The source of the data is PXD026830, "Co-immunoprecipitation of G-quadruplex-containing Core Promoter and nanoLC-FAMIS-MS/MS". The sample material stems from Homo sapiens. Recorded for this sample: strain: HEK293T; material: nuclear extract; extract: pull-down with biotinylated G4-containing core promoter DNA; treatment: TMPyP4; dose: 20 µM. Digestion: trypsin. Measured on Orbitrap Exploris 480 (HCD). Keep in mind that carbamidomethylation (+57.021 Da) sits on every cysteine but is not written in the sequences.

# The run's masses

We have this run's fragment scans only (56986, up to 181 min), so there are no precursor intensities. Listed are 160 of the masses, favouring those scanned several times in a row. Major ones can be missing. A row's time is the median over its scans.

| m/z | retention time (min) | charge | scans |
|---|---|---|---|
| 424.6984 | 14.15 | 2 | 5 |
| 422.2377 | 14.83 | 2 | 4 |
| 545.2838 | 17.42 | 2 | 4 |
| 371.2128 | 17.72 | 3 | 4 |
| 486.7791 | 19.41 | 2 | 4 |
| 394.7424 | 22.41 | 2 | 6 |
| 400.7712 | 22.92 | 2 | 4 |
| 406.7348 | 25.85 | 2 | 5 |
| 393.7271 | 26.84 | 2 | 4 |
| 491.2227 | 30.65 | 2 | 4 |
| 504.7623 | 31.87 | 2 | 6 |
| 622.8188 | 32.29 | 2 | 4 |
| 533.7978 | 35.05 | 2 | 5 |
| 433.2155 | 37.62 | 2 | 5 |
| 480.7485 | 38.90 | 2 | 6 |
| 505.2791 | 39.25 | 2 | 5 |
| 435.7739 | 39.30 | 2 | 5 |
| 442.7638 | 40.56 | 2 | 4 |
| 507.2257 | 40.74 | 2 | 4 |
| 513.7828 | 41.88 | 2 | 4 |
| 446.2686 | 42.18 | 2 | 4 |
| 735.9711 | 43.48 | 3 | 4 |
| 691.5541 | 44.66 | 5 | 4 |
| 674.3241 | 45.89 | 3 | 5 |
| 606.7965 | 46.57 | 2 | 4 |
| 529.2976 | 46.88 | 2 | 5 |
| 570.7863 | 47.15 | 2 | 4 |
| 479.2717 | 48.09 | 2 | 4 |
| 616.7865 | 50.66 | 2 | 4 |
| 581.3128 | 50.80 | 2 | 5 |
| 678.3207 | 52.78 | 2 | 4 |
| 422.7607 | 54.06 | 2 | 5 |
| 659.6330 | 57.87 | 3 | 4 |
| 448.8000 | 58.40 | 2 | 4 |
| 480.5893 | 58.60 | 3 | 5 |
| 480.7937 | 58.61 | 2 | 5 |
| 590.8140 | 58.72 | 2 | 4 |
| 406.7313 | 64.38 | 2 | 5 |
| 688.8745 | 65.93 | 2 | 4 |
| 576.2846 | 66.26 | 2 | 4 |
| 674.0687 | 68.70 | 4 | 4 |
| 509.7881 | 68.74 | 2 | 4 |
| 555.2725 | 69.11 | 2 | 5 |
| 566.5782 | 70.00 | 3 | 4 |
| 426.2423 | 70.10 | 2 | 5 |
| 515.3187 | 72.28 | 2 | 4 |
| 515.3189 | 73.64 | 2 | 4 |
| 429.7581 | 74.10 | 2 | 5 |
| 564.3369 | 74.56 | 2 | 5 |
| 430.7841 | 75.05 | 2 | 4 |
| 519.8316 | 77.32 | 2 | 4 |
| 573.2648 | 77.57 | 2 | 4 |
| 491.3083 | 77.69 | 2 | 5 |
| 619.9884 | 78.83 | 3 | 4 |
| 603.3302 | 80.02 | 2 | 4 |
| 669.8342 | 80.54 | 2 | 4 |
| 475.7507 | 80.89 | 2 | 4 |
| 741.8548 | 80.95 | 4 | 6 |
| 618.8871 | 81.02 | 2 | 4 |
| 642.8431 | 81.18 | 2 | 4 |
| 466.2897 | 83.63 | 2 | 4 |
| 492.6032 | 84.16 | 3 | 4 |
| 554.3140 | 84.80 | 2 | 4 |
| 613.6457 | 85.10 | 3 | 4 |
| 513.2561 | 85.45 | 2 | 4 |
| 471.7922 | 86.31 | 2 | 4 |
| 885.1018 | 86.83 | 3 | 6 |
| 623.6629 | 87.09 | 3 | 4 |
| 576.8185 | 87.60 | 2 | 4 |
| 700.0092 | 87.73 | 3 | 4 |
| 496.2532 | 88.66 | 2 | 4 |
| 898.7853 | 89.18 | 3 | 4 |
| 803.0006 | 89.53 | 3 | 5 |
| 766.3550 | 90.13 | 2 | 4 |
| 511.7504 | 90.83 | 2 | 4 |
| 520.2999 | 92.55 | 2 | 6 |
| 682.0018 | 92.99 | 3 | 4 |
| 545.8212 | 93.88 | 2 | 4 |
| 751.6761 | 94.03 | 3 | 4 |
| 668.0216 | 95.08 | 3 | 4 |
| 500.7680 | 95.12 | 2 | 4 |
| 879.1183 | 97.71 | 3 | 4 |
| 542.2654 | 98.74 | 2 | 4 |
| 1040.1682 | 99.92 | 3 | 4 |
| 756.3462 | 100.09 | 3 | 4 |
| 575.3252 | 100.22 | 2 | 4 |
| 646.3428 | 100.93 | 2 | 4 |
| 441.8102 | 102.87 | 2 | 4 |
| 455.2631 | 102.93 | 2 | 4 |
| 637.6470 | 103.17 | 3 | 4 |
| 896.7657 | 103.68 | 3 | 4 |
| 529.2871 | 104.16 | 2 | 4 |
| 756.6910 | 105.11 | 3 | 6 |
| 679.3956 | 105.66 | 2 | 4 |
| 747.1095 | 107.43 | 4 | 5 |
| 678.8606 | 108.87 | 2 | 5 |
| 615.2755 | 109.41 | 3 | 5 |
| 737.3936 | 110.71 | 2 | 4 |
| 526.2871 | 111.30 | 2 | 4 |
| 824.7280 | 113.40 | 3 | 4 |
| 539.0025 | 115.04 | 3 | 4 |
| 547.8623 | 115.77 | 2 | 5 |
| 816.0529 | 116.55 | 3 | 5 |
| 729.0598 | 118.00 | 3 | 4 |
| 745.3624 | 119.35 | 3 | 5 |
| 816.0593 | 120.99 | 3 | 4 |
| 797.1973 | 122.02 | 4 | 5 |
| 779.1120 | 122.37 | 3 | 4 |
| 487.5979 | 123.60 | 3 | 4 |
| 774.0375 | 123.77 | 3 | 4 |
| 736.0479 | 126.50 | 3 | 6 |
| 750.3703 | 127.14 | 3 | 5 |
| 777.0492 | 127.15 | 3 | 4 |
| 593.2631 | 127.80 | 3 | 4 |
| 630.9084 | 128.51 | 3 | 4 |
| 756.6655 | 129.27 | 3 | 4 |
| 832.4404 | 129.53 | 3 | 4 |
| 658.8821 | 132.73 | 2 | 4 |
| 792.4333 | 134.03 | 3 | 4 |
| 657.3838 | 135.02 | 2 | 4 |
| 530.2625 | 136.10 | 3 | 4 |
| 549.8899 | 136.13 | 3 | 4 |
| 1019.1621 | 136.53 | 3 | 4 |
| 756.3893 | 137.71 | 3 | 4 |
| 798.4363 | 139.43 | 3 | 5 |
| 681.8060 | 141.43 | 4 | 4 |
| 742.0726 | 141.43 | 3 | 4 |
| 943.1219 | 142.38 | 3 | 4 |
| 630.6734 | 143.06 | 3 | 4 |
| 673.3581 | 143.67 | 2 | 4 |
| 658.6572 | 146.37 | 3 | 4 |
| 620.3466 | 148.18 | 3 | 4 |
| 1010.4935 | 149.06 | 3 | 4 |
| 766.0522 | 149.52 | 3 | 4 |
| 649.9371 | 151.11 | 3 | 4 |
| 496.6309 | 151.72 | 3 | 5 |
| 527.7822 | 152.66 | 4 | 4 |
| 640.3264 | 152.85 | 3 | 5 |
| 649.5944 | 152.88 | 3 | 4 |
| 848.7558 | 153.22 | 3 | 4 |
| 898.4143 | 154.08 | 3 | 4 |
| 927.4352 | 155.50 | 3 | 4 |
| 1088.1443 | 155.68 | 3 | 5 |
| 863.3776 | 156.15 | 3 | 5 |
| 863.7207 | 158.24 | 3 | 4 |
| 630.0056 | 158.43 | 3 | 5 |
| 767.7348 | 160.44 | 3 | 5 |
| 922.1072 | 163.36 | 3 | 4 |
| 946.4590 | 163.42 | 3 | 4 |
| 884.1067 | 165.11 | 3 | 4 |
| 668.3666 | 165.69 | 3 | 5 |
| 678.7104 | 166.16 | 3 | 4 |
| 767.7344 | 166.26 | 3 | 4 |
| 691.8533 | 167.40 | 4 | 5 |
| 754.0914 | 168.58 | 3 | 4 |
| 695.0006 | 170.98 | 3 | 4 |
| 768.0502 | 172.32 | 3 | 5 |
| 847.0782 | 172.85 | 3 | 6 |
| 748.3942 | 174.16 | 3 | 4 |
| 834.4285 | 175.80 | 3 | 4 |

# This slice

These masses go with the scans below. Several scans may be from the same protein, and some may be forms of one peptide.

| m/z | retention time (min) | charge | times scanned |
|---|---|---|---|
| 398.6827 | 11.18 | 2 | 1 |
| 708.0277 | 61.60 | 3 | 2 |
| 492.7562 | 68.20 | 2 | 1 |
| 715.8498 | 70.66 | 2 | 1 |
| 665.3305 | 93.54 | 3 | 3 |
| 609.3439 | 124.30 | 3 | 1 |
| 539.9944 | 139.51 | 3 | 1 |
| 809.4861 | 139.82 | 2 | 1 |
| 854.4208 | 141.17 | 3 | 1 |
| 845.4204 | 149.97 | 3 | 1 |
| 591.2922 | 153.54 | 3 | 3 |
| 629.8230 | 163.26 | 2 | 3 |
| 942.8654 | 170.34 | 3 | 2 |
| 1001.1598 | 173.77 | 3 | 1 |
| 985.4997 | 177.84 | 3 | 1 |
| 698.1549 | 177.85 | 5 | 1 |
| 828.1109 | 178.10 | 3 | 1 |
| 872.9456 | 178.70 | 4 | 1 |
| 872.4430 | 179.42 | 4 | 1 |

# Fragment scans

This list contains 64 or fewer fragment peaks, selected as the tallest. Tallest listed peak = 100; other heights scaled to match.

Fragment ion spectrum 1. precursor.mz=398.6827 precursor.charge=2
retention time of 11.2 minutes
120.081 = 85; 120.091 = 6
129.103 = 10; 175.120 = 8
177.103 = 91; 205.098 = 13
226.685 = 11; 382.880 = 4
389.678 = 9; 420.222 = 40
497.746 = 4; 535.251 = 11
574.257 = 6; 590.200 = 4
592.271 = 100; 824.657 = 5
Proposed peptide: GFGDSSAR
How sure: 85%
Source protein: Zinc finger protein 48 (ZNF48, Q96MX3)
Peaks accounted for: y1 +R = 175.120; y4 +SSA = 420.222; y5 +D = 535.251; y6 +G = 592.271; b2 +GF = 205.098; y6-H2O = 574.257; a2 = 177.103; precursor-H2O++ = 389.678; imm F = 120.081

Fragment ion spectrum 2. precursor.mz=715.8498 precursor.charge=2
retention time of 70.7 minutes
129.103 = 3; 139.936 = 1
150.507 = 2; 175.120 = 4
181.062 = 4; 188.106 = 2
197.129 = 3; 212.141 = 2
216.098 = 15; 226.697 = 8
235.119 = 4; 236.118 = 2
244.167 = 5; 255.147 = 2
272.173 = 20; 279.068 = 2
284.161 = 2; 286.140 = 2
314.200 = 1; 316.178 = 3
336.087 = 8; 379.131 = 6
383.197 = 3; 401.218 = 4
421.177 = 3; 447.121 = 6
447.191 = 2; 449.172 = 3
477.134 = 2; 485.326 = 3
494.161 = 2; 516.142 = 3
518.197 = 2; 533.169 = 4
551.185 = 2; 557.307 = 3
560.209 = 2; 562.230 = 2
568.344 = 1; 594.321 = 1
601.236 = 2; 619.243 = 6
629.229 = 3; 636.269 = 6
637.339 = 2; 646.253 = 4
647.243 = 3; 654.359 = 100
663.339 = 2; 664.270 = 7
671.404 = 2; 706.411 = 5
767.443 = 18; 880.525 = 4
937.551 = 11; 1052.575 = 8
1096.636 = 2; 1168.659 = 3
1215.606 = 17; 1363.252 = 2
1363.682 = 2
Proposed peptide: SQM(diox)DGLIPGVEPR
How sure: 90%
Source protein: Nucleolar protein 58 (NOP58, Q9Y2X3)
Peaks accounted for: y1 +R = 175.120; y2 +P = 272.173; y3 +E = 401.218; y5 +GV = 557.307; y6 +P = 654.359; y7 +I = 767.443; y8 +L = 880.525; y9 +G = 937.551; y10 +D = 1052.575; y11 +M(diox) = 1215.606; b2 +SQ = 216.098; b3 +M(diox) = 379.131; b4 +D = 494.161; b5 +G = 551.185; b6 +L = 664.270; y2-NH3 = 255.147; y6-NH3 = 637.339; y12-H2O++ = 663.339; b4-NH3 = 477.134; b5-H2O = 533.169; b6-H2O = 646.253; b6-NH3 = 647.243; a2 = 188.106; a6 = 636.269; int. M(diox)D = 279.068; int. DGL = 286.140; int. M(diox)DG = 336.087; int. PGVE = 383.197; int. M(diox)DGL = 449.172

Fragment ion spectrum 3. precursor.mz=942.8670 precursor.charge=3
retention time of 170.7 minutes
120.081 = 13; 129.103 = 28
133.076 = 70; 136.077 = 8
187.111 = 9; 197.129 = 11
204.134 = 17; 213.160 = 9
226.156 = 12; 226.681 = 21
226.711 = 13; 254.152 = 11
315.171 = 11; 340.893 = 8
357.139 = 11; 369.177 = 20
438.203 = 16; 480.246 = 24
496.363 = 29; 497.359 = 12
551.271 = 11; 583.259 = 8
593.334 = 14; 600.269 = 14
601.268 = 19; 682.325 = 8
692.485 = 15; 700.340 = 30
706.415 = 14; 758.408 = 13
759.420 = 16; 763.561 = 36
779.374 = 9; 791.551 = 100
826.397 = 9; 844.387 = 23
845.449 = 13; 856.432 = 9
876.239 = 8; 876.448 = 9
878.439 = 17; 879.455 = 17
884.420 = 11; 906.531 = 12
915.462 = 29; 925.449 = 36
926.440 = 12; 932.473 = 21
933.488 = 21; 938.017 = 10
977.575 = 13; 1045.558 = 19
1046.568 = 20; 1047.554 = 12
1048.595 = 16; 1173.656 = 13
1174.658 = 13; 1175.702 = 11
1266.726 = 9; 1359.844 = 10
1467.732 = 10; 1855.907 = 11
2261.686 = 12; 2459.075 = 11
Proposed peptide: RLLIPVVPGVDSLNSAM(ox)AASILLFEGK
How sure: 90%
Source protein: rRNA methyltransferase 3, mitochondrial (MRM3, Q9HC36)
Peaks accounted for: y2 +GK = 204.134; y4 +FE = 480.246; y5 +L = 593.334; y6 +L = 706.415; y8 +SI = 906.531; y9 +A = 977.575; y10 +A = 1048.595; y14 = 1467.732; b4 = 496.363; b6 +PV = 692.485; b7 +V = 791.551; b13 = 1359.844; y1-H2O = 129.103; y2-NH3 = 187.111; y3-H2O = 315.171; y18-H2O++ = 932.473; a7 = 763.561; int. VPG = 254.152; int. PGVD = 369.177; imm F = 120.081

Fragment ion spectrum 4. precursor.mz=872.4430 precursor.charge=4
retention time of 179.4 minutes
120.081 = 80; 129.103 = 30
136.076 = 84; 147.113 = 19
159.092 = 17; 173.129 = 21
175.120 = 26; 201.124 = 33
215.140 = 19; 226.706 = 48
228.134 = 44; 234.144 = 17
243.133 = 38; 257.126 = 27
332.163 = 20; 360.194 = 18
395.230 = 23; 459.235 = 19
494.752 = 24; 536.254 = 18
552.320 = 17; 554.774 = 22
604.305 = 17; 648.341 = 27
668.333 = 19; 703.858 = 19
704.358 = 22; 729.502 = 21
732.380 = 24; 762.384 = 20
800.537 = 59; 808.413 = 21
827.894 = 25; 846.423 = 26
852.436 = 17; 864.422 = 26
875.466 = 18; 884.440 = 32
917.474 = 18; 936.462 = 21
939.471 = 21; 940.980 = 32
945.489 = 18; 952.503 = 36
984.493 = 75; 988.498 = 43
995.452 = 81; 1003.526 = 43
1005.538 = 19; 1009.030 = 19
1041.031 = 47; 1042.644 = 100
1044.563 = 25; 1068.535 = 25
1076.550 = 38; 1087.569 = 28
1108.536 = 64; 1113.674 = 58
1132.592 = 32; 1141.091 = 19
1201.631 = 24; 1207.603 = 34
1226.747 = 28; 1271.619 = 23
Proposed peptide: FSADKVDTMIVQAISLLDDLDKELNNYIM(ox)R
How sure: 90%
Source protein: Nucleolar protein 58 (NOP58, Q9Y2X3)
Peaks accounted for: y1 +R = 175.120; y7 = 939.471; y8 +E = 1068.535; y13++ = 827.894; y14++ +L = 884.440; y15++ +L = 940.980; y16++ +S = 984.493; y17++ +I = 1041.031; y18++ +A = 1076.550; b6 = 648.341; b8 +DT = 864.422; b9 +M = 995.452; b10 +I = 1108.536; b10++ = 554.774; b11 +V = 1207.603; b11++ = 604.305; b12++ +Q = 668.333; b13++ +A = 703.858; y11-NH3++ = 704.358; y14-CH4SO++ = 852.436; y17-CH4SO++ = 1009.030; b22-NH3++ = 1201.631; int. IS-CO = 173.129; int. IS = 201.124; int. EL-CO = 215.140; int. VQ = 228.134; int. EL = 243.133; imm F = 120.081; imm Y = 136.076

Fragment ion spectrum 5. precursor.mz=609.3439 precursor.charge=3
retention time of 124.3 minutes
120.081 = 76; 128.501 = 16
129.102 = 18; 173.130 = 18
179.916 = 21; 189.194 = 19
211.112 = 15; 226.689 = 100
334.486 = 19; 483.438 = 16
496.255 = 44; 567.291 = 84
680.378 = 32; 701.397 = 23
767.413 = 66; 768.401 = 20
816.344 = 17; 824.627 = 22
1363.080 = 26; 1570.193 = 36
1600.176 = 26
Proposed peptide: KSLALLGQTFSLASSFR
How sure: 90%
Source protein: SURP and G-patch domain-containing protein 2 (SUGP2, Q8IX01)
Peaks accounted for: y4 = 496.255; y5 +A = 567.291; y6 +L = 680.378; y7 +S = 767.413; imm F = 120.081

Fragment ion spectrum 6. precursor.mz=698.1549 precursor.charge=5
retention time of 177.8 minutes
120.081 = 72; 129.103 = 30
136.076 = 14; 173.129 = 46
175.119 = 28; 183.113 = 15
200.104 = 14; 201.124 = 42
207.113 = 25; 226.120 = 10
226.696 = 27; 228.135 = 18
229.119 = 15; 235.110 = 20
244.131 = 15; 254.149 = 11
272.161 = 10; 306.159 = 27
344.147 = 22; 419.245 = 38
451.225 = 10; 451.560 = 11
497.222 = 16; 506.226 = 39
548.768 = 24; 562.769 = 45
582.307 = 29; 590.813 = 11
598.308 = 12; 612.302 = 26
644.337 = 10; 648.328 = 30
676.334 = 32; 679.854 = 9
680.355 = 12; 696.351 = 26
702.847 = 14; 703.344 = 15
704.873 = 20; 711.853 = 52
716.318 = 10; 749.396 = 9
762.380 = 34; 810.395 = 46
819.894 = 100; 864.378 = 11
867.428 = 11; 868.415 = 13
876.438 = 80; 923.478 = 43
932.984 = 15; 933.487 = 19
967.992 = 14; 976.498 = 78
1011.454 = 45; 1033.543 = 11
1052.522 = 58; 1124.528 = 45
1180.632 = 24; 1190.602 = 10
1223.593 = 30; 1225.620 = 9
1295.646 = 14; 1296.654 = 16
Proposed peptide: FSADKVDTM(ox)IVQAISLLDDLDKELNNYIMR
How sure: 99%
Source protein: Nucleolar protein 58 (NOP58, Q9Y2X3)
Peaks accounted for: y1 +R = 175.119; y2 +M = 306.159; y3 +I = 419.245; y4 +Y = 582.307; y5 +N = 696.351; y6 +N = 810.395; y7 +L = 923.478; y8 +E = 1052.522; y9 +K = 1180.632; y9++ = 590.813; y10 +D = 1295.646; y11++ +L = 704.873; y12++ +D = 762.380; y13++ +D = 819.894; y14++ +L = 876.438; y15++ +L = 932.984; y16++ +S = 976.498; b2 +FS = 235.110; b6 = 648.328; b9 +DTM(ox) = 1011.454; b9++ = 506.226; b10 +I = 1124.528; b10++ = 562.769; b11 +V = 1223.593; b11++ = 612.302; b12++ +Q = 676.334; b13++ +A = 711.853; y14-H2O++ = 867.428; y16-NH3++ = 967.992; b9-H2O++ = 497.222; b13-H2O++ = 702.847; b13-NH3++ = 703.344; a2 = 207.113; int. IS-CO = 173.129; int. IS-H2O = 183.113; int. QA = 200.104; int. IS = 201.124; int. VQ = 228.135; int. LD = 229.119; int. DK = 244.131; int. AIS-H2O = 254.149; int. AIS = 272.161; int. LDD = 344.147; imm F = 120.081; imm Y = 136.076; y15++ 13C = 933.487; y10 13C = 1296.654

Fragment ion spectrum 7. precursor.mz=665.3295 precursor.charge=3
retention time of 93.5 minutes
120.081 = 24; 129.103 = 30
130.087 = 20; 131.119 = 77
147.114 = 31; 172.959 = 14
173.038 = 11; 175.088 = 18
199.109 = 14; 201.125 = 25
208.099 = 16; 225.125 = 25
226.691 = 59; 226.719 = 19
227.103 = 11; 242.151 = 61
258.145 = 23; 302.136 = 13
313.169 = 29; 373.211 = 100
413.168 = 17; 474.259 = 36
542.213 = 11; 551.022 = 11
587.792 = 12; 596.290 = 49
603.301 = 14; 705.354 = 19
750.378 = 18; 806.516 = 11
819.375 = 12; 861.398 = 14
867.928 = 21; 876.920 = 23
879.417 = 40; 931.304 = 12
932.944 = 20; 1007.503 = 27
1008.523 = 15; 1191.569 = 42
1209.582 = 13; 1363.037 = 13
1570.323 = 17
Proposed peptide: LQEVDSLW(ox)KEFETPEK
How sure: 90%
Source protein: Nucleolar protein 58 (NOP58, Q9Y2X3)
Peaks accounted for: y1 +K = 147.114; y3 +PE = 373.211; y4 +T = 474.259; y5 +E = 603.301; y6 +F = 750.378; y7 +E = 879.417; y8 +K = 1007.503; y9 +W(ox) = 1209.582; y11++ +SL = 705.354; y14++ +EVD = 876.920; b2 +LQ = 242.151; y1-H2O = 129.103; y1-NH3 = 130.087; y2-H2O = 258.145; y7-H2O = 861.398; y9-H2O = 1191.569; y9-H2O++ = 596.290; y14-H2O++ = 867.928; b2-NH3 = 225.125; int. TP = 199.109; int. SL = 201.125; int. PE = 227.103; int. VDS = 302.136; imm F = 120.081

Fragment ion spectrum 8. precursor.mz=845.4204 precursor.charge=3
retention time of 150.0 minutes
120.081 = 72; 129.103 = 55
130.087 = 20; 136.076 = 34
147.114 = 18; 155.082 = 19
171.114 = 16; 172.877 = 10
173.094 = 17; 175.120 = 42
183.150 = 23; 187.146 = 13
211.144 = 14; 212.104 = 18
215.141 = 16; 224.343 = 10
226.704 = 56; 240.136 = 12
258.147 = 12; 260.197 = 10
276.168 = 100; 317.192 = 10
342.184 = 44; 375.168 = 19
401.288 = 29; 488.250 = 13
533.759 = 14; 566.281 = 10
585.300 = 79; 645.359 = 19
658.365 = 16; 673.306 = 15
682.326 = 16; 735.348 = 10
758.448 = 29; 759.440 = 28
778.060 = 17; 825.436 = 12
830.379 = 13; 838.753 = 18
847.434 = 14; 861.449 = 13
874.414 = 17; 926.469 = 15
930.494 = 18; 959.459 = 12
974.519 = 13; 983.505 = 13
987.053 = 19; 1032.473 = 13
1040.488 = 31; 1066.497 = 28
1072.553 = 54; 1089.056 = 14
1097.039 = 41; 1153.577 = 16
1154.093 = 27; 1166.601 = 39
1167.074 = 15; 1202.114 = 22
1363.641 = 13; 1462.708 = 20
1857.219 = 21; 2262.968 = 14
Proposed peptide: MPIINNLEWETVPNYLPPDTR and a sodium ion in place of a proton (+21.982 Da), position not fixed by the fragments
How sure: 90%
Source protein: rRNA methyltransferase 3, mitochondrial (MRM3, Q9HC36)
Peaks accounted for: y1 +R = 175.120; y2 +T = 276.168; y4 +PD = 488.250; y5 +P = 585.300; y7 +YL = 861.449; y9 +PN = 1072.553; y17++ = 1040.488; y18++ +I = 1097.039; y19++ +I = 1153.577; y20++ +P = 1202.114; b3 +MPI = 342.184; b11 = 1363.641; b12 +V = 1462.708; int. PNY = 375.168; imm Y = 136.076

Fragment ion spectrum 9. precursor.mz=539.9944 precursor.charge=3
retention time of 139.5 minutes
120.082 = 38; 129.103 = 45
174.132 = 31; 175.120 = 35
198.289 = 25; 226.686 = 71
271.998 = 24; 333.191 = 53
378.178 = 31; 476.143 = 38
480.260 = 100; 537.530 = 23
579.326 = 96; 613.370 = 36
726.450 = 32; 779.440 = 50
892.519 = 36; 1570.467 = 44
Proposed peptide: LKAVNSIISIVFGTR
How sure: 99%
Source protein: Transcription elongation factor, mitochondrial (TEFM, Q96QE5)
Peaks accounted for: y1 +R = 175.120; y3 +GT = 333.191; y4 +F = 480.260; y5 +V = 579.326; y7 +SI = 779.440; y8 +I = 892.519; b6 = 613.370; b7 +I = 726.450; imm F = 120.082

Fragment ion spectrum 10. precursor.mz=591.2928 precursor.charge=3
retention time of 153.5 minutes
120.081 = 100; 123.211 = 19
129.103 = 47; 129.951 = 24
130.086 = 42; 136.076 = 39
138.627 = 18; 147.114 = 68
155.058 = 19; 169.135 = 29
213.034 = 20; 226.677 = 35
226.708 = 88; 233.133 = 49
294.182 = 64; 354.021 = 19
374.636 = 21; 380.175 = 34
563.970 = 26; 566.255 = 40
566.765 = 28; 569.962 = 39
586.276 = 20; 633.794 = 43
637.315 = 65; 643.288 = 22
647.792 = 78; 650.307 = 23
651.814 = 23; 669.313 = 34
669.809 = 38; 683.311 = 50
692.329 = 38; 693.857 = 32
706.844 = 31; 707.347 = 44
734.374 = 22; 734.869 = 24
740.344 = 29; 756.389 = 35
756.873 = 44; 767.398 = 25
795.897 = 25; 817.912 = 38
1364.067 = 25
Proposed peptide: M(ox)LVLFETSVGYAIFK with a calcium ion in place of two protons (+37.947 Da) (unlocalised)
How sure: 40%
Source protein: Nucleolar protein 58 (NOP58, Q9Y2X3), if the peptide is right
Peaks accounted for: y1 +K = 147.114; y2 +F = 294.182; y11++ = 650.307; y12++ +L = 706.844; y13++ +V = 756.389; y1-H2O = 129.103; y1-NH3 = 130.086; a2 = 233.133; precursor-CH4SO+++ = 569.962; imm F = 120.081; imm Y = 136.076; y12++ 13C = 707.347

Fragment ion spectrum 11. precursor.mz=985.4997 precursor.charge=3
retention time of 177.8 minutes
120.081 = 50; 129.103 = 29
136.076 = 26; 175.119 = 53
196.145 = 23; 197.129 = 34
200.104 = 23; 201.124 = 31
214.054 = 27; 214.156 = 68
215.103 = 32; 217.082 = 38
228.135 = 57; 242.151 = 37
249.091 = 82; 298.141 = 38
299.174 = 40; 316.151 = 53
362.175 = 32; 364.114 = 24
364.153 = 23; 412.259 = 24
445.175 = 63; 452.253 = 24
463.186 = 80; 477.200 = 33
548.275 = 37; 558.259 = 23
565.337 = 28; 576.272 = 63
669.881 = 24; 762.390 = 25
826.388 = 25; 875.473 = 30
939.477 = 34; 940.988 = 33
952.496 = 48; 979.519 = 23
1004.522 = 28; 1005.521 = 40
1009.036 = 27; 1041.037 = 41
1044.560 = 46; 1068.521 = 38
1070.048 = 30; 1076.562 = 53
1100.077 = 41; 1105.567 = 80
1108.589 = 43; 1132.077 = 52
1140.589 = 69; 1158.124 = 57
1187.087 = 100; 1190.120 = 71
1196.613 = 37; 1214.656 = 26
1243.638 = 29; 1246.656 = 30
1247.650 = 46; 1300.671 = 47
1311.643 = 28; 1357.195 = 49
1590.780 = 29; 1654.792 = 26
Against scan 4, the neutral mass is about 532.27 Da lighter. Shared peaks include scan 4's y1, y7, y8, y15++, y17++ and y18++. Shifted by that mass: scan 4's b9 to 463.186 (b4 here), b10 to 576.272 (b5 here).
Proposed peptide: VDTM(ox)IVQAISLLDDLDKELNNYIM(ox)R
How sure: 99%
Source protein: Nucleolar protein 58 (NOP58, Q9Y2X3)
Peaks accounted for: y1 +R = 175.119; y6 = 826.388; y7 +L = 939.477; y8 +E = 1068.521; y9 +K = 1196.613; y10 +D = 1311.643; y13 +DDL = 1654.792; y15++ +LL = 940.988; y17++ +IS = 1041.037; y18++ +A = 1076.562; y19++ +Q = 1140.589; y20++ +V = 1190.120; y21++ +I = 1246.656; b2 +VD = 215.103; b3 +T = 316.151; b4 +M(ox) = 463.186; b5 +I = 576.272; y6-CH4SO = 762.390; y7-CH4SO = 875.473; y8-CH4SO = 1004.522; y10-CH4SO = 1247.650; y13-CH4SO = 1590.780; y17-CH4SO++ = 1009.036; y18-CH4SO++ = 1044.560; y19-CH4SO++ = 1108.589; y19-NH3++ = 1132.077; y20-CH4SO++ = 1158.124; y21-CH4SO++ = 1214.656; b3-H2O = 298.141; b4-H2O = 445.175; b5-H2O = 558.259; a5 = 548.275; int. VQA = 299.174; int. TM(ox)I = 362.175; int. IVQA = 412.259; int. DTM(ox)I = 477.200; imm Y = 136.076

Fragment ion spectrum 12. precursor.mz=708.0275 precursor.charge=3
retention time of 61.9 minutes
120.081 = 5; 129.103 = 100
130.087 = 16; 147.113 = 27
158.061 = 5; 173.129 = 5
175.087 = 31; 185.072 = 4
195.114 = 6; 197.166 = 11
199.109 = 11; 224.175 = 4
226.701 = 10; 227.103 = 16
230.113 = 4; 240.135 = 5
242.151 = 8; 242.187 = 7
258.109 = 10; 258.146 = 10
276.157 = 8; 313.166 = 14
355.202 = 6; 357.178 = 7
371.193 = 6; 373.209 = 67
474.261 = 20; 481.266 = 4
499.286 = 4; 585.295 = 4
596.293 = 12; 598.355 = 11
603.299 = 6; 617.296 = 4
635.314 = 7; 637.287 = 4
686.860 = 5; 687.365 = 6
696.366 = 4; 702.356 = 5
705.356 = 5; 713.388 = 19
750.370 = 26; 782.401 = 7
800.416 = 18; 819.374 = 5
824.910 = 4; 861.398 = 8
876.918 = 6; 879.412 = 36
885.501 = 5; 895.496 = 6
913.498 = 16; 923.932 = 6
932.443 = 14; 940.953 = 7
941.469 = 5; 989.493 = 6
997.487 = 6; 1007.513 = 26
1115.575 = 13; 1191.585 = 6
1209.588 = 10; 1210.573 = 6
Relative to scan 7, the neutral mass is about 128.09 Da heavier. The peaks in common include that scan's y4, y5, y6, y7, y8, y9, y11++ and y14++.
Proposed peptide: KLQEVDSLW(ox)KEFETPEK
How sure: 90%
Source protein: Nucleolar protein 58 (NOP58, Q9Y2X3)
Peaks accounted for: y1 +K = 147.113; y2 +E = 276.157; y3 +P = 373.209; y4 +T = 474.261; y5 +E = 603.299; y6 +F = 750.370; y7 +E = 879.412; y8 +K = 1007.513; y9 +W(ox) = 1209.588; y11++ +SL = 705.356; y14++ +EVD = 876.918; y15++ +Q = 940.953; y16++ +L = 997.487; b2 +KL = 242.187; b4 +QE = 499.286; b5 +V = 598.355; b6 +D = 713.388; b7 +S = 800.416; b8 +L = 913.498; b9 +W(ox) = 1115.575; b11++ +KE = 686.860; b13++ +FE = 824.910; y1-H2O = 129.103; y1-NH3 = 130.087; y2-H2O = 258.146; y3-H2O = 355.202; y5-H2O = 585.295; y7-H2O = 861.398; y8-H2O = 989.493; y9-H2O = 1191.585; y9-H2O++ = 596.293; y15-NH3++ = 932.443; b2-H2O = 224.175; b6-NH3 = 696.366; b7-H2O = 782.401; b8-H2O = 895.496; a8 = 885.501; precursor-NH3+++ = 702.356; int. TP = 199.109; int. PE = 227.103; int. QE-CO = 230.113; int. LQ = 242.151; int. QE = 258.109; int. QEV = 357.178; int. LQE = 371.193; imm F = 120.081; b11++ 13C = 687.365

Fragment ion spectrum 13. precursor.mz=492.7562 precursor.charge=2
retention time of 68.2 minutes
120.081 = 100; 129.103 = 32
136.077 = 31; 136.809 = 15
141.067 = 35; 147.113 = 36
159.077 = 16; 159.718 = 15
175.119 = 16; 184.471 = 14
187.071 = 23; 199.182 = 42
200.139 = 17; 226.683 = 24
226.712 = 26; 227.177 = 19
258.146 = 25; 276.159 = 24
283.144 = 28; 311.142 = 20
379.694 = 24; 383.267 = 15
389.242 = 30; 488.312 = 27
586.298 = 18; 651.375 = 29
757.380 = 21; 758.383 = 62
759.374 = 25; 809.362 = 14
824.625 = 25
Proposed peptide: ADFYVLEK
How sure: 95%
Source protein: Transcription elongation factor, mitochondrial (TEFM, Q96QE5)
Peaks accounted for: y1 +K = 147.113; y2 +E = 276.159; y3 +L = 389.242; y4 +V = 488.312; y5 +Y = 651.375; b2 +AD = 187.071; y1-H2O = 129.103; y2-H2O = 258.146; a2 = 159.077; int. FY-CO = 283.144; int. FY = 311.142; imm F = 120.081; imm Y = 136.077

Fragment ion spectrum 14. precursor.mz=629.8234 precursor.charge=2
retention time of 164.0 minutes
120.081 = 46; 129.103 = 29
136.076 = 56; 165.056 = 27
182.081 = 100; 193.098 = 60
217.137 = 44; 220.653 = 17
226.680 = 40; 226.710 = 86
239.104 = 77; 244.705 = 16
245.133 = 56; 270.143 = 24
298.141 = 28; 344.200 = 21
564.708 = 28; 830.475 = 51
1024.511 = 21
Proposed peptide: MLVLFETSVGY
How sure: 80%
Source protein: Nucleolar protein 58 (NOP58, Q9Y2X3), if the peptide is right
Peaks accounted for: y1 +Y = 182.081; y2 +G = 239.104; b2 +ML = 245.133; b3 +V = 344.200; a2 = 217.137; imm F = 120.081; imm Y = 136.076

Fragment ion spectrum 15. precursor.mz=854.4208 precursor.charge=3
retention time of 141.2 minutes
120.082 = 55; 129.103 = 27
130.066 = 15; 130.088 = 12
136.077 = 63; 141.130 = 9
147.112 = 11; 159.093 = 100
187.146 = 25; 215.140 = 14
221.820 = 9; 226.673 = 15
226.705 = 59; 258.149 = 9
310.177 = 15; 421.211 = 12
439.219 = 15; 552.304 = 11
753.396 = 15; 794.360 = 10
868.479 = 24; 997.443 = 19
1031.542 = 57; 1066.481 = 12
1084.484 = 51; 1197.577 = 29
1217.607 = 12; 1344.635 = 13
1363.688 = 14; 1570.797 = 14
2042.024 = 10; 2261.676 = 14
Proposed peptide: TLLKEDPAYWFLSDENSLEYK
How sure: 99%
Source protein: SURP and G-patch domain-containing protein 2 (SUGP2, Q8IX01)
Peaks accounted for: y1 +K = 147.112; y2 +Y = 310.177; y3 +E = 439.219; y4 +L = 552.304; y8 = 997.443; y9 +S = 1084.484; y10 +L = 1197.577; y11 +F = 1344.635; b2 +TL = 215.140; b8 = 868.479; b9 +Y = 1031.542; b10 +W = 1217.607; y1-H2O = 129.103; y1-NH3 = 130.088; y3-H2O = 421.211; y9-H2O = 1066.481; a2 = 187.146; imm F = 120.082; imm Y = 136.077; imm W = 159.093

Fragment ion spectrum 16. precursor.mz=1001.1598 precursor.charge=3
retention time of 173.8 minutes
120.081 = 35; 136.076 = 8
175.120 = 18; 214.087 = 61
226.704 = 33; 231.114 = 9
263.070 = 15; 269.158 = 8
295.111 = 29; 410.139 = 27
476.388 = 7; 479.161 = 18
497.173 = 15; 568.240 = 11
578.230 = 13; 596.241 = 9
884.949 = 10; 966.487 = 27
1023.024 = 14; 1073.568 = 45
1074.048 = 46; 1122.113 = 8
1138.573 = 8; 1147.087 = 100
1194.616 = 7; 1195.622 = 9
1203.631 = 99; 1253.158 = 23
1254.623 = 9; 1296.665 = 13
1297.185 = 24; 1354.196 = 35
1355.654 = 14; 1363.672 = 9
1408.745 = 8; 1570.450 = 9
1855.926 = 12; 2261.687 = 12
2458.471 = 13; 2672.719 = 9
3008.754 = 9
Proposed peptide: FM(ox)DSVIFTLYNYASNQREEYLLLR
How sure: 90%
Source protein: Ras GTPase-activating-like protein IQGAP1 (IQGAP1, P46940)
Peaks accounted for: y1 +R = 175.120; y14++ = 884.949; y15++ +Y = 966.487; y16++ +L = 1023.024; y18++ +FT = 1147.087; y19++ +I = 1203.631; y20++ +V = 1253.158; y21++ +S = 1296.665; y22++ +D = 1354.196; b2 +FM(ox) = 295.111; b3 +D = 410.139; b4 +S = 497.173; b5 +V = 596.241; y18-NH3++ = 1138.573; y19-H2O++ = 1194.616; b2-CH4SO = 231.114; b4-H2O = 479.161; b5-H2O = 578.230; int. M(ox)D = 263.070; imm F = 120.081; imm Y = 136.076

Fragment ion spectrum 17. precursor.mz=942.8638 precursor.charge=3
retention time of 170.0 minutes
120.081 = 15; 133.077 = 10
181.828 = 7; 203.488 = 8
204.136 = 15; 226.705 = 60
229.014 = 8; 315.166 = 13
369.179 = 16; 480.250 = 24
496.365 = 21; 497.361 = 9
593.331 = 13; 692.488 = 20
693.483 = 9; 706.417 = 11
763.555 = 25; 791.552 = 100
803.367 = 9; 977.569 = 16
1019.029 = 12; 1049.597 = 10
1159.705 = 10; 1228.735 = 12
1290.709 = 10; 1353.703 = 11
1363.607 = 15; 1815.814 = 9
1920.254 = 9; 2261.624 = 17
Same precursor as scan 3. The peaks in common include that scan's b4, b6, b7, y2, y4, y5, y6 and y9.
Proposed peptide: RLLIPVVPGVDSLNSAM(ox)AASILLFEGK
How sure: 90%
Source protein: rRNA methyltransferase 3, mitochondrial (MRM3, Q9HC36)
Peaks accounted for: y2 +GK = 204.136; y4 +FE = 480.250; y5 +L = 593.331; y6 +L = 706.417; y9 +ASI = 977.569; y13 = 1353.703; b4 = 496.365; b6 +PV = 692.488; b7 +V = 791.552; b11 = 1159.705; y3-H2O = 315.166; b12-H2O = 1228.735; a7 = 763.555; int. PGVD = 369.179; imm F = 120.081

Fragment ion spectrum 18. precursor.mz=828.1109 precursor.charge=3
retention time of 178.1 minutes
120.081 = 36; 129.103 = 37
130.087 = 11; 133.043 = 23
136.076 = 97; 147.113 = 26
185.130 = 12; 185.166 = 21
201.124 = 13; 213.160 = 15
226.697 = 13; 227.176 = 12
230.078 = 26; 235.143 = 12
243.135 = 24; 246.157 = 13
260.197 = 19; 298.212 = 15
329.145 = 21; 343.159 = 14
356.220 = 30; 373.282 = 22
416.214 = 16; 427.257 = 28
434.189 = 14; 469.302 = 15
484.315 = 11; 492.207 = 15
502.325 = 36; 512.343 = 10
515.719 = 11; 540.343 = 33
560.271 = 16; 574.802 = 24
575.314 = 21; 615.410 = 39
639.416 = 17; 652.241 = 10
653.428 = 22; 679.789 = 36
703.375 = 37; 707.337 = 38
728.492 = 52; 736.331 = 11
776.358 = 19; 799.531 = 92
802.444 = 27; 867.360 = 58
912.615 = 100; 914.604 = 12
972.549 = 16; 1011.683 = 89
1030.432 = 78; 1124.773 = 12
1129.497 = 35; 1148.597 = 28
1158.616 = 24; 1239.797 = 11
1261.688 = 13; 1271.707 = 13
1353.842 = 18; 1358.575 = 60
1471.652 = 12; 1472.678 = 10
Proposed peptide: KSEASGFCYVNDIVLAILELLK
How sure: 99%
Source protein: Histone deacetylase 1 (HDAC1, Q13547) (or a close relative)
Peaks accounted for: y1 +K = 147.113; y2 +L = 260.197; y3 +L = 373.282; y4 +E = 502.325; y5 +L = 615.410; y6 +I = 728.492; y7 +A = 799.531; y8 +L = 912.615; y9 +V = 1011.683; y10 +I = 1124.773; y11 +D = 1239.797; y12 +N = 1353.842; b4 = 416.214; b6 +SG = 560.271; b7 +F = 707.337; b8 +C = 867.360; b8++ = 434.189; b9 +Y = 1030.432; b9++ = 515.719; b10 +V = 1129.497; b12 +ND = 1358.575; b12++ = 679.789; b13 +I = 1471.652; b13++ = 736.331; y1-H2O = 129.103; y1-NH3 = 130.087; y4-H2O = 484.315; int. LA = 185.130; int. IV-CO = 185.166; int. IV = 213.160; int. IL = 227.176; int. ND = 230.078; int. LE = 243.135; int. LAI = 298.212; int. VND = 329.145; int. NDI = 343.159; int. ILE = 356.220; int. AILE = 427.257; int. ILEL = 469.302; int. YVND = 492.207; imm F = 120.081; imm C(cam) = 133.043; imm Y = 136.076

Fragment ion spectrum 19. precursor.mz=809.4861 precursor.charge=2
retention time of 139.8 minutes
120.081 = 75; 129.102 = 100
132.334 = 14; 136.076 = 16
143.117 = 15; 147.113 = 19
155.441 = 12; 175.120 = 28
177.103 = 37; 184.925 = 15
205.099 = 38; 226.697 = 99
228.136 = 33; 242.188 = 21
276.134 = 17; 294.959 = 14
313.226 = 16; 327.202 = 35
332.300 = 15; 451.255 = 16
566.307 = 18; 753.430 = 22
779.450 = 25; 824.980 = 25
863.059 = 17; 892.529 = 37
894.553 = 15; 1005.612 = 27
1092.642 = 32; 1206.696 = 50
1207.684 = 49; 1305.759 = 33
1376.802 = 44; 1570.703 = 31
Same neutral mass as scan 9, at another charge and at about the same time. The peaks in common include scan 9's y1, y7 and y8.
Proposed peptide: LKAVNSIISIVFGTR
How sure: 99%
Source protein: Transcription elongation factor, mitochondrial (TEFM, Q96QE5)
Peaks accounted for: y1 +R = 175.120; y7 = 779.450; y8 +I = 892.529; y9 +I = 1005.612; y10 +S = 1092.642; y11 +N = 1206.696; y12 +V = 1305.759; y13 +A = 1376.802; b2 +LK = 242.188; b3 +A = 313.226; imm F = 120.081

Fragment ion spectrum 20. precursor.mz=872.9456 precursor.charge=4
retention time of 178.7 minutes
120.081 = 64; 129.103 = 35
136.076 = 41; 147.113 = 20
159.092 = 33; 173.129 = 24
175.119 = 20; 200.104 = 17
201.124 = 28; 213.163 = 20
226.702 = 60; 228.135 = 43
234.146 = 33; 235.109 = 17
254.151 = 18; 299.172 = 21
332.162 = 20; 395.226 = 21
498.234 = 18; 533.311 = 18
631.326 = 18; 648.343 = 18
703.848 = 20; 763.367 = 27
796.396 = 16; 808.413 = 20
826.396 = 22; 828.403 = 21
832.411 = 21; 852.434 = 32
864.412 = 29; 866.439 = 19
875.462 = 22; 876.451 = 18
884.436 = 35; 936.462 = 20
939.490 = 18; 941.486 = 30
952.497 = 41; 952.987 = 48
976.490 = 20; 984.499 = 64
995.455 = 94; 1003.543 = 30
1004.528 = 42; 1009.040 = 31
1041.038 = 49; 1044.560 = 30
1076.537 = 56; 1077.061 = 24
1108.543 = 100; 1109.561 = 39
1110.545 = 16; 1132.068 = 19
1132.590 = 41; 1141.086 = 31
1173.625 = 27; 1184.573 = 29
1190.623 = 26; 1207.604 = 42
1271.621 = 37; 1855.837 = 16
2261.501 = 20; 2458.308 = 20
Proposed peptide: FSADKVDTMIVQAISLLDDLDKELNNYIM(ox)R as its M+2 isotope
How sure: 90%
Source protein: Nucleolar protein 58 (NOP58, Q9Y2X3)
Peaks accounted for: y1 +R = 175.119; y6 = 826.396; y7 +L = 939.490; y14++ = 884.436; y16++ +SL = 984.499; y17++ +I = 1041.038; y18++ +A = 1076.537; b2 +FS = 235.109; b6 = 648.343; b7 +D = 763.367; b8 +T = 864.412; b9 +M = 995.455; b9++ = 498.234; b10 +I = 1108.543; b11 +V = 1207.604; b13++ +QA = 703.848; y8-CH4SO = 1004.528; y14-CH4SO++ = 852.434; y16-CH4SO++ = 952.497; y17-CH4SO++ = 1009.040; y18-CH4SO++ = 1044.560; y19-NH3++ = 1132.068; int. VQA = 299.172; imm F = 120.081; imm Y = 136.076

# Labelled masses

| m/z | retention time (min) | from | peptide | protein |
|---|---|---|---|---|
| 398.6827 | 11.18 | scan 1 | GFGDSSAR | ZNF48 |
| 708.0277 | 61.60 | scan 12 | KLQEVDSLW(ox)KEFETPEK | NOP58 |
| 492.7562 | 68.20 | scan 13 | ADFYVLEK | TEFM |
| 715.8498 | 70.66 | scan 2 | SQM(diox)DGLIPGVEPR | NOP58 |
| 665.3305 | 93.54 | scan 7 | LQEVDSLW(ox)KEFETPEK | NOP58 |
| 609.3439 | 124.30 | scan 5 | KSLALLGQTFSLASSFR | SUGP2 |
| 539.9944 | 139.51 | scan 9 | LKAVNSIISIVFGTR | TEFM |
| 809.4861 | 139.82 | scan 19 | LKAVNSIISIVFGTR | TEFM |
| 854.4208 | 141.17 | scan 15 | TLLKEDPAYWFLSDENSLEYK | SUGP2 |
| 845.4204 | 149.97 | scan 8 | MPIINNLEWETVPNYLPPDTR + a sodium ion in place of a proton (+21.982 Da) (site open) | MRM3 |
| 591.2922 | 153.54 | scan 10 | M(ox)LVLFETSVGYAIFK with a calcium ion in place of two protons (+37.947 Da) (unlocalised) (only a guess) | NOP58, if the peptide is right |
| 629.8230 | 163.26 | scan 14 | MLVLFETSVGY (uncertain) | NOP58, if the peptide is right |
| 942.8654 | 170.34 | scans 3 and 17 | RLLIPVVPGVDSLNSAM(ox)AASILLFEGK | MRM3 |
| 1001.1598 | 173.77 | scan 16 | FM(ox)DSVIFTLYNYASNQREEYLLLR | IQGAP1 |
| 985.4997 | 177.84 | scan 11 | VDTM(ox)IVQAISLLDDLDKELNNYIM(ox)R | NOP58 |
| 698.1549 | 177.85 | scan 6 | FSADKVDTM(ox)IVQAISLLDDLDKELNNYIMR | NOP58 |
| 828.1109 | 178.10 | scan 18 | KSEASGFCYVNDIVLAILELLK | HDAC1 (or a close relative) |
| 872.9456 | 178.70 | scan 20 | FSADKVDTMIVQAISLLDDLDKELNNYIM(ox)R as its M+2 isotope | NOP58 |
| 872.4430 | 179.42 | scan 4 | FSADKVDTMIVQAISLLDDLDKELNNYIM(ox)R | NOP58 |

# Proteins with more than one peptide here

- Scans 2, 4, 6, 7, 11, 12 and 20: 5 peptides of Nucleolar protein 58 (NOP58, Q9Y2X3). These scans cover residues 21-37, 121-133 and 153-182 of its 529 residues. Scans 10 and 14 may belong here too.
- Scans 3, 8 and 17: 2 peptides of rRNA methyltransferase 3, mitochondrial (MRM3, Q9HC36). These scans cover residues 263-283 and 377-403 of its 420 residues.
- Scans 5 and 15: 2 peptides of SURP and G-patch domain-containing protein 2 (SUGP2, Q8IX01). These scans cover residues 478-494 and 608-628 of its 1082 residues.
- Scans 9, 13 and 19: 2 peptides of Transcription elongation factor, mitochondrial (TEFM, Q96QE5). These scans cover residues 164-178 and 226-233 of its 360 residues.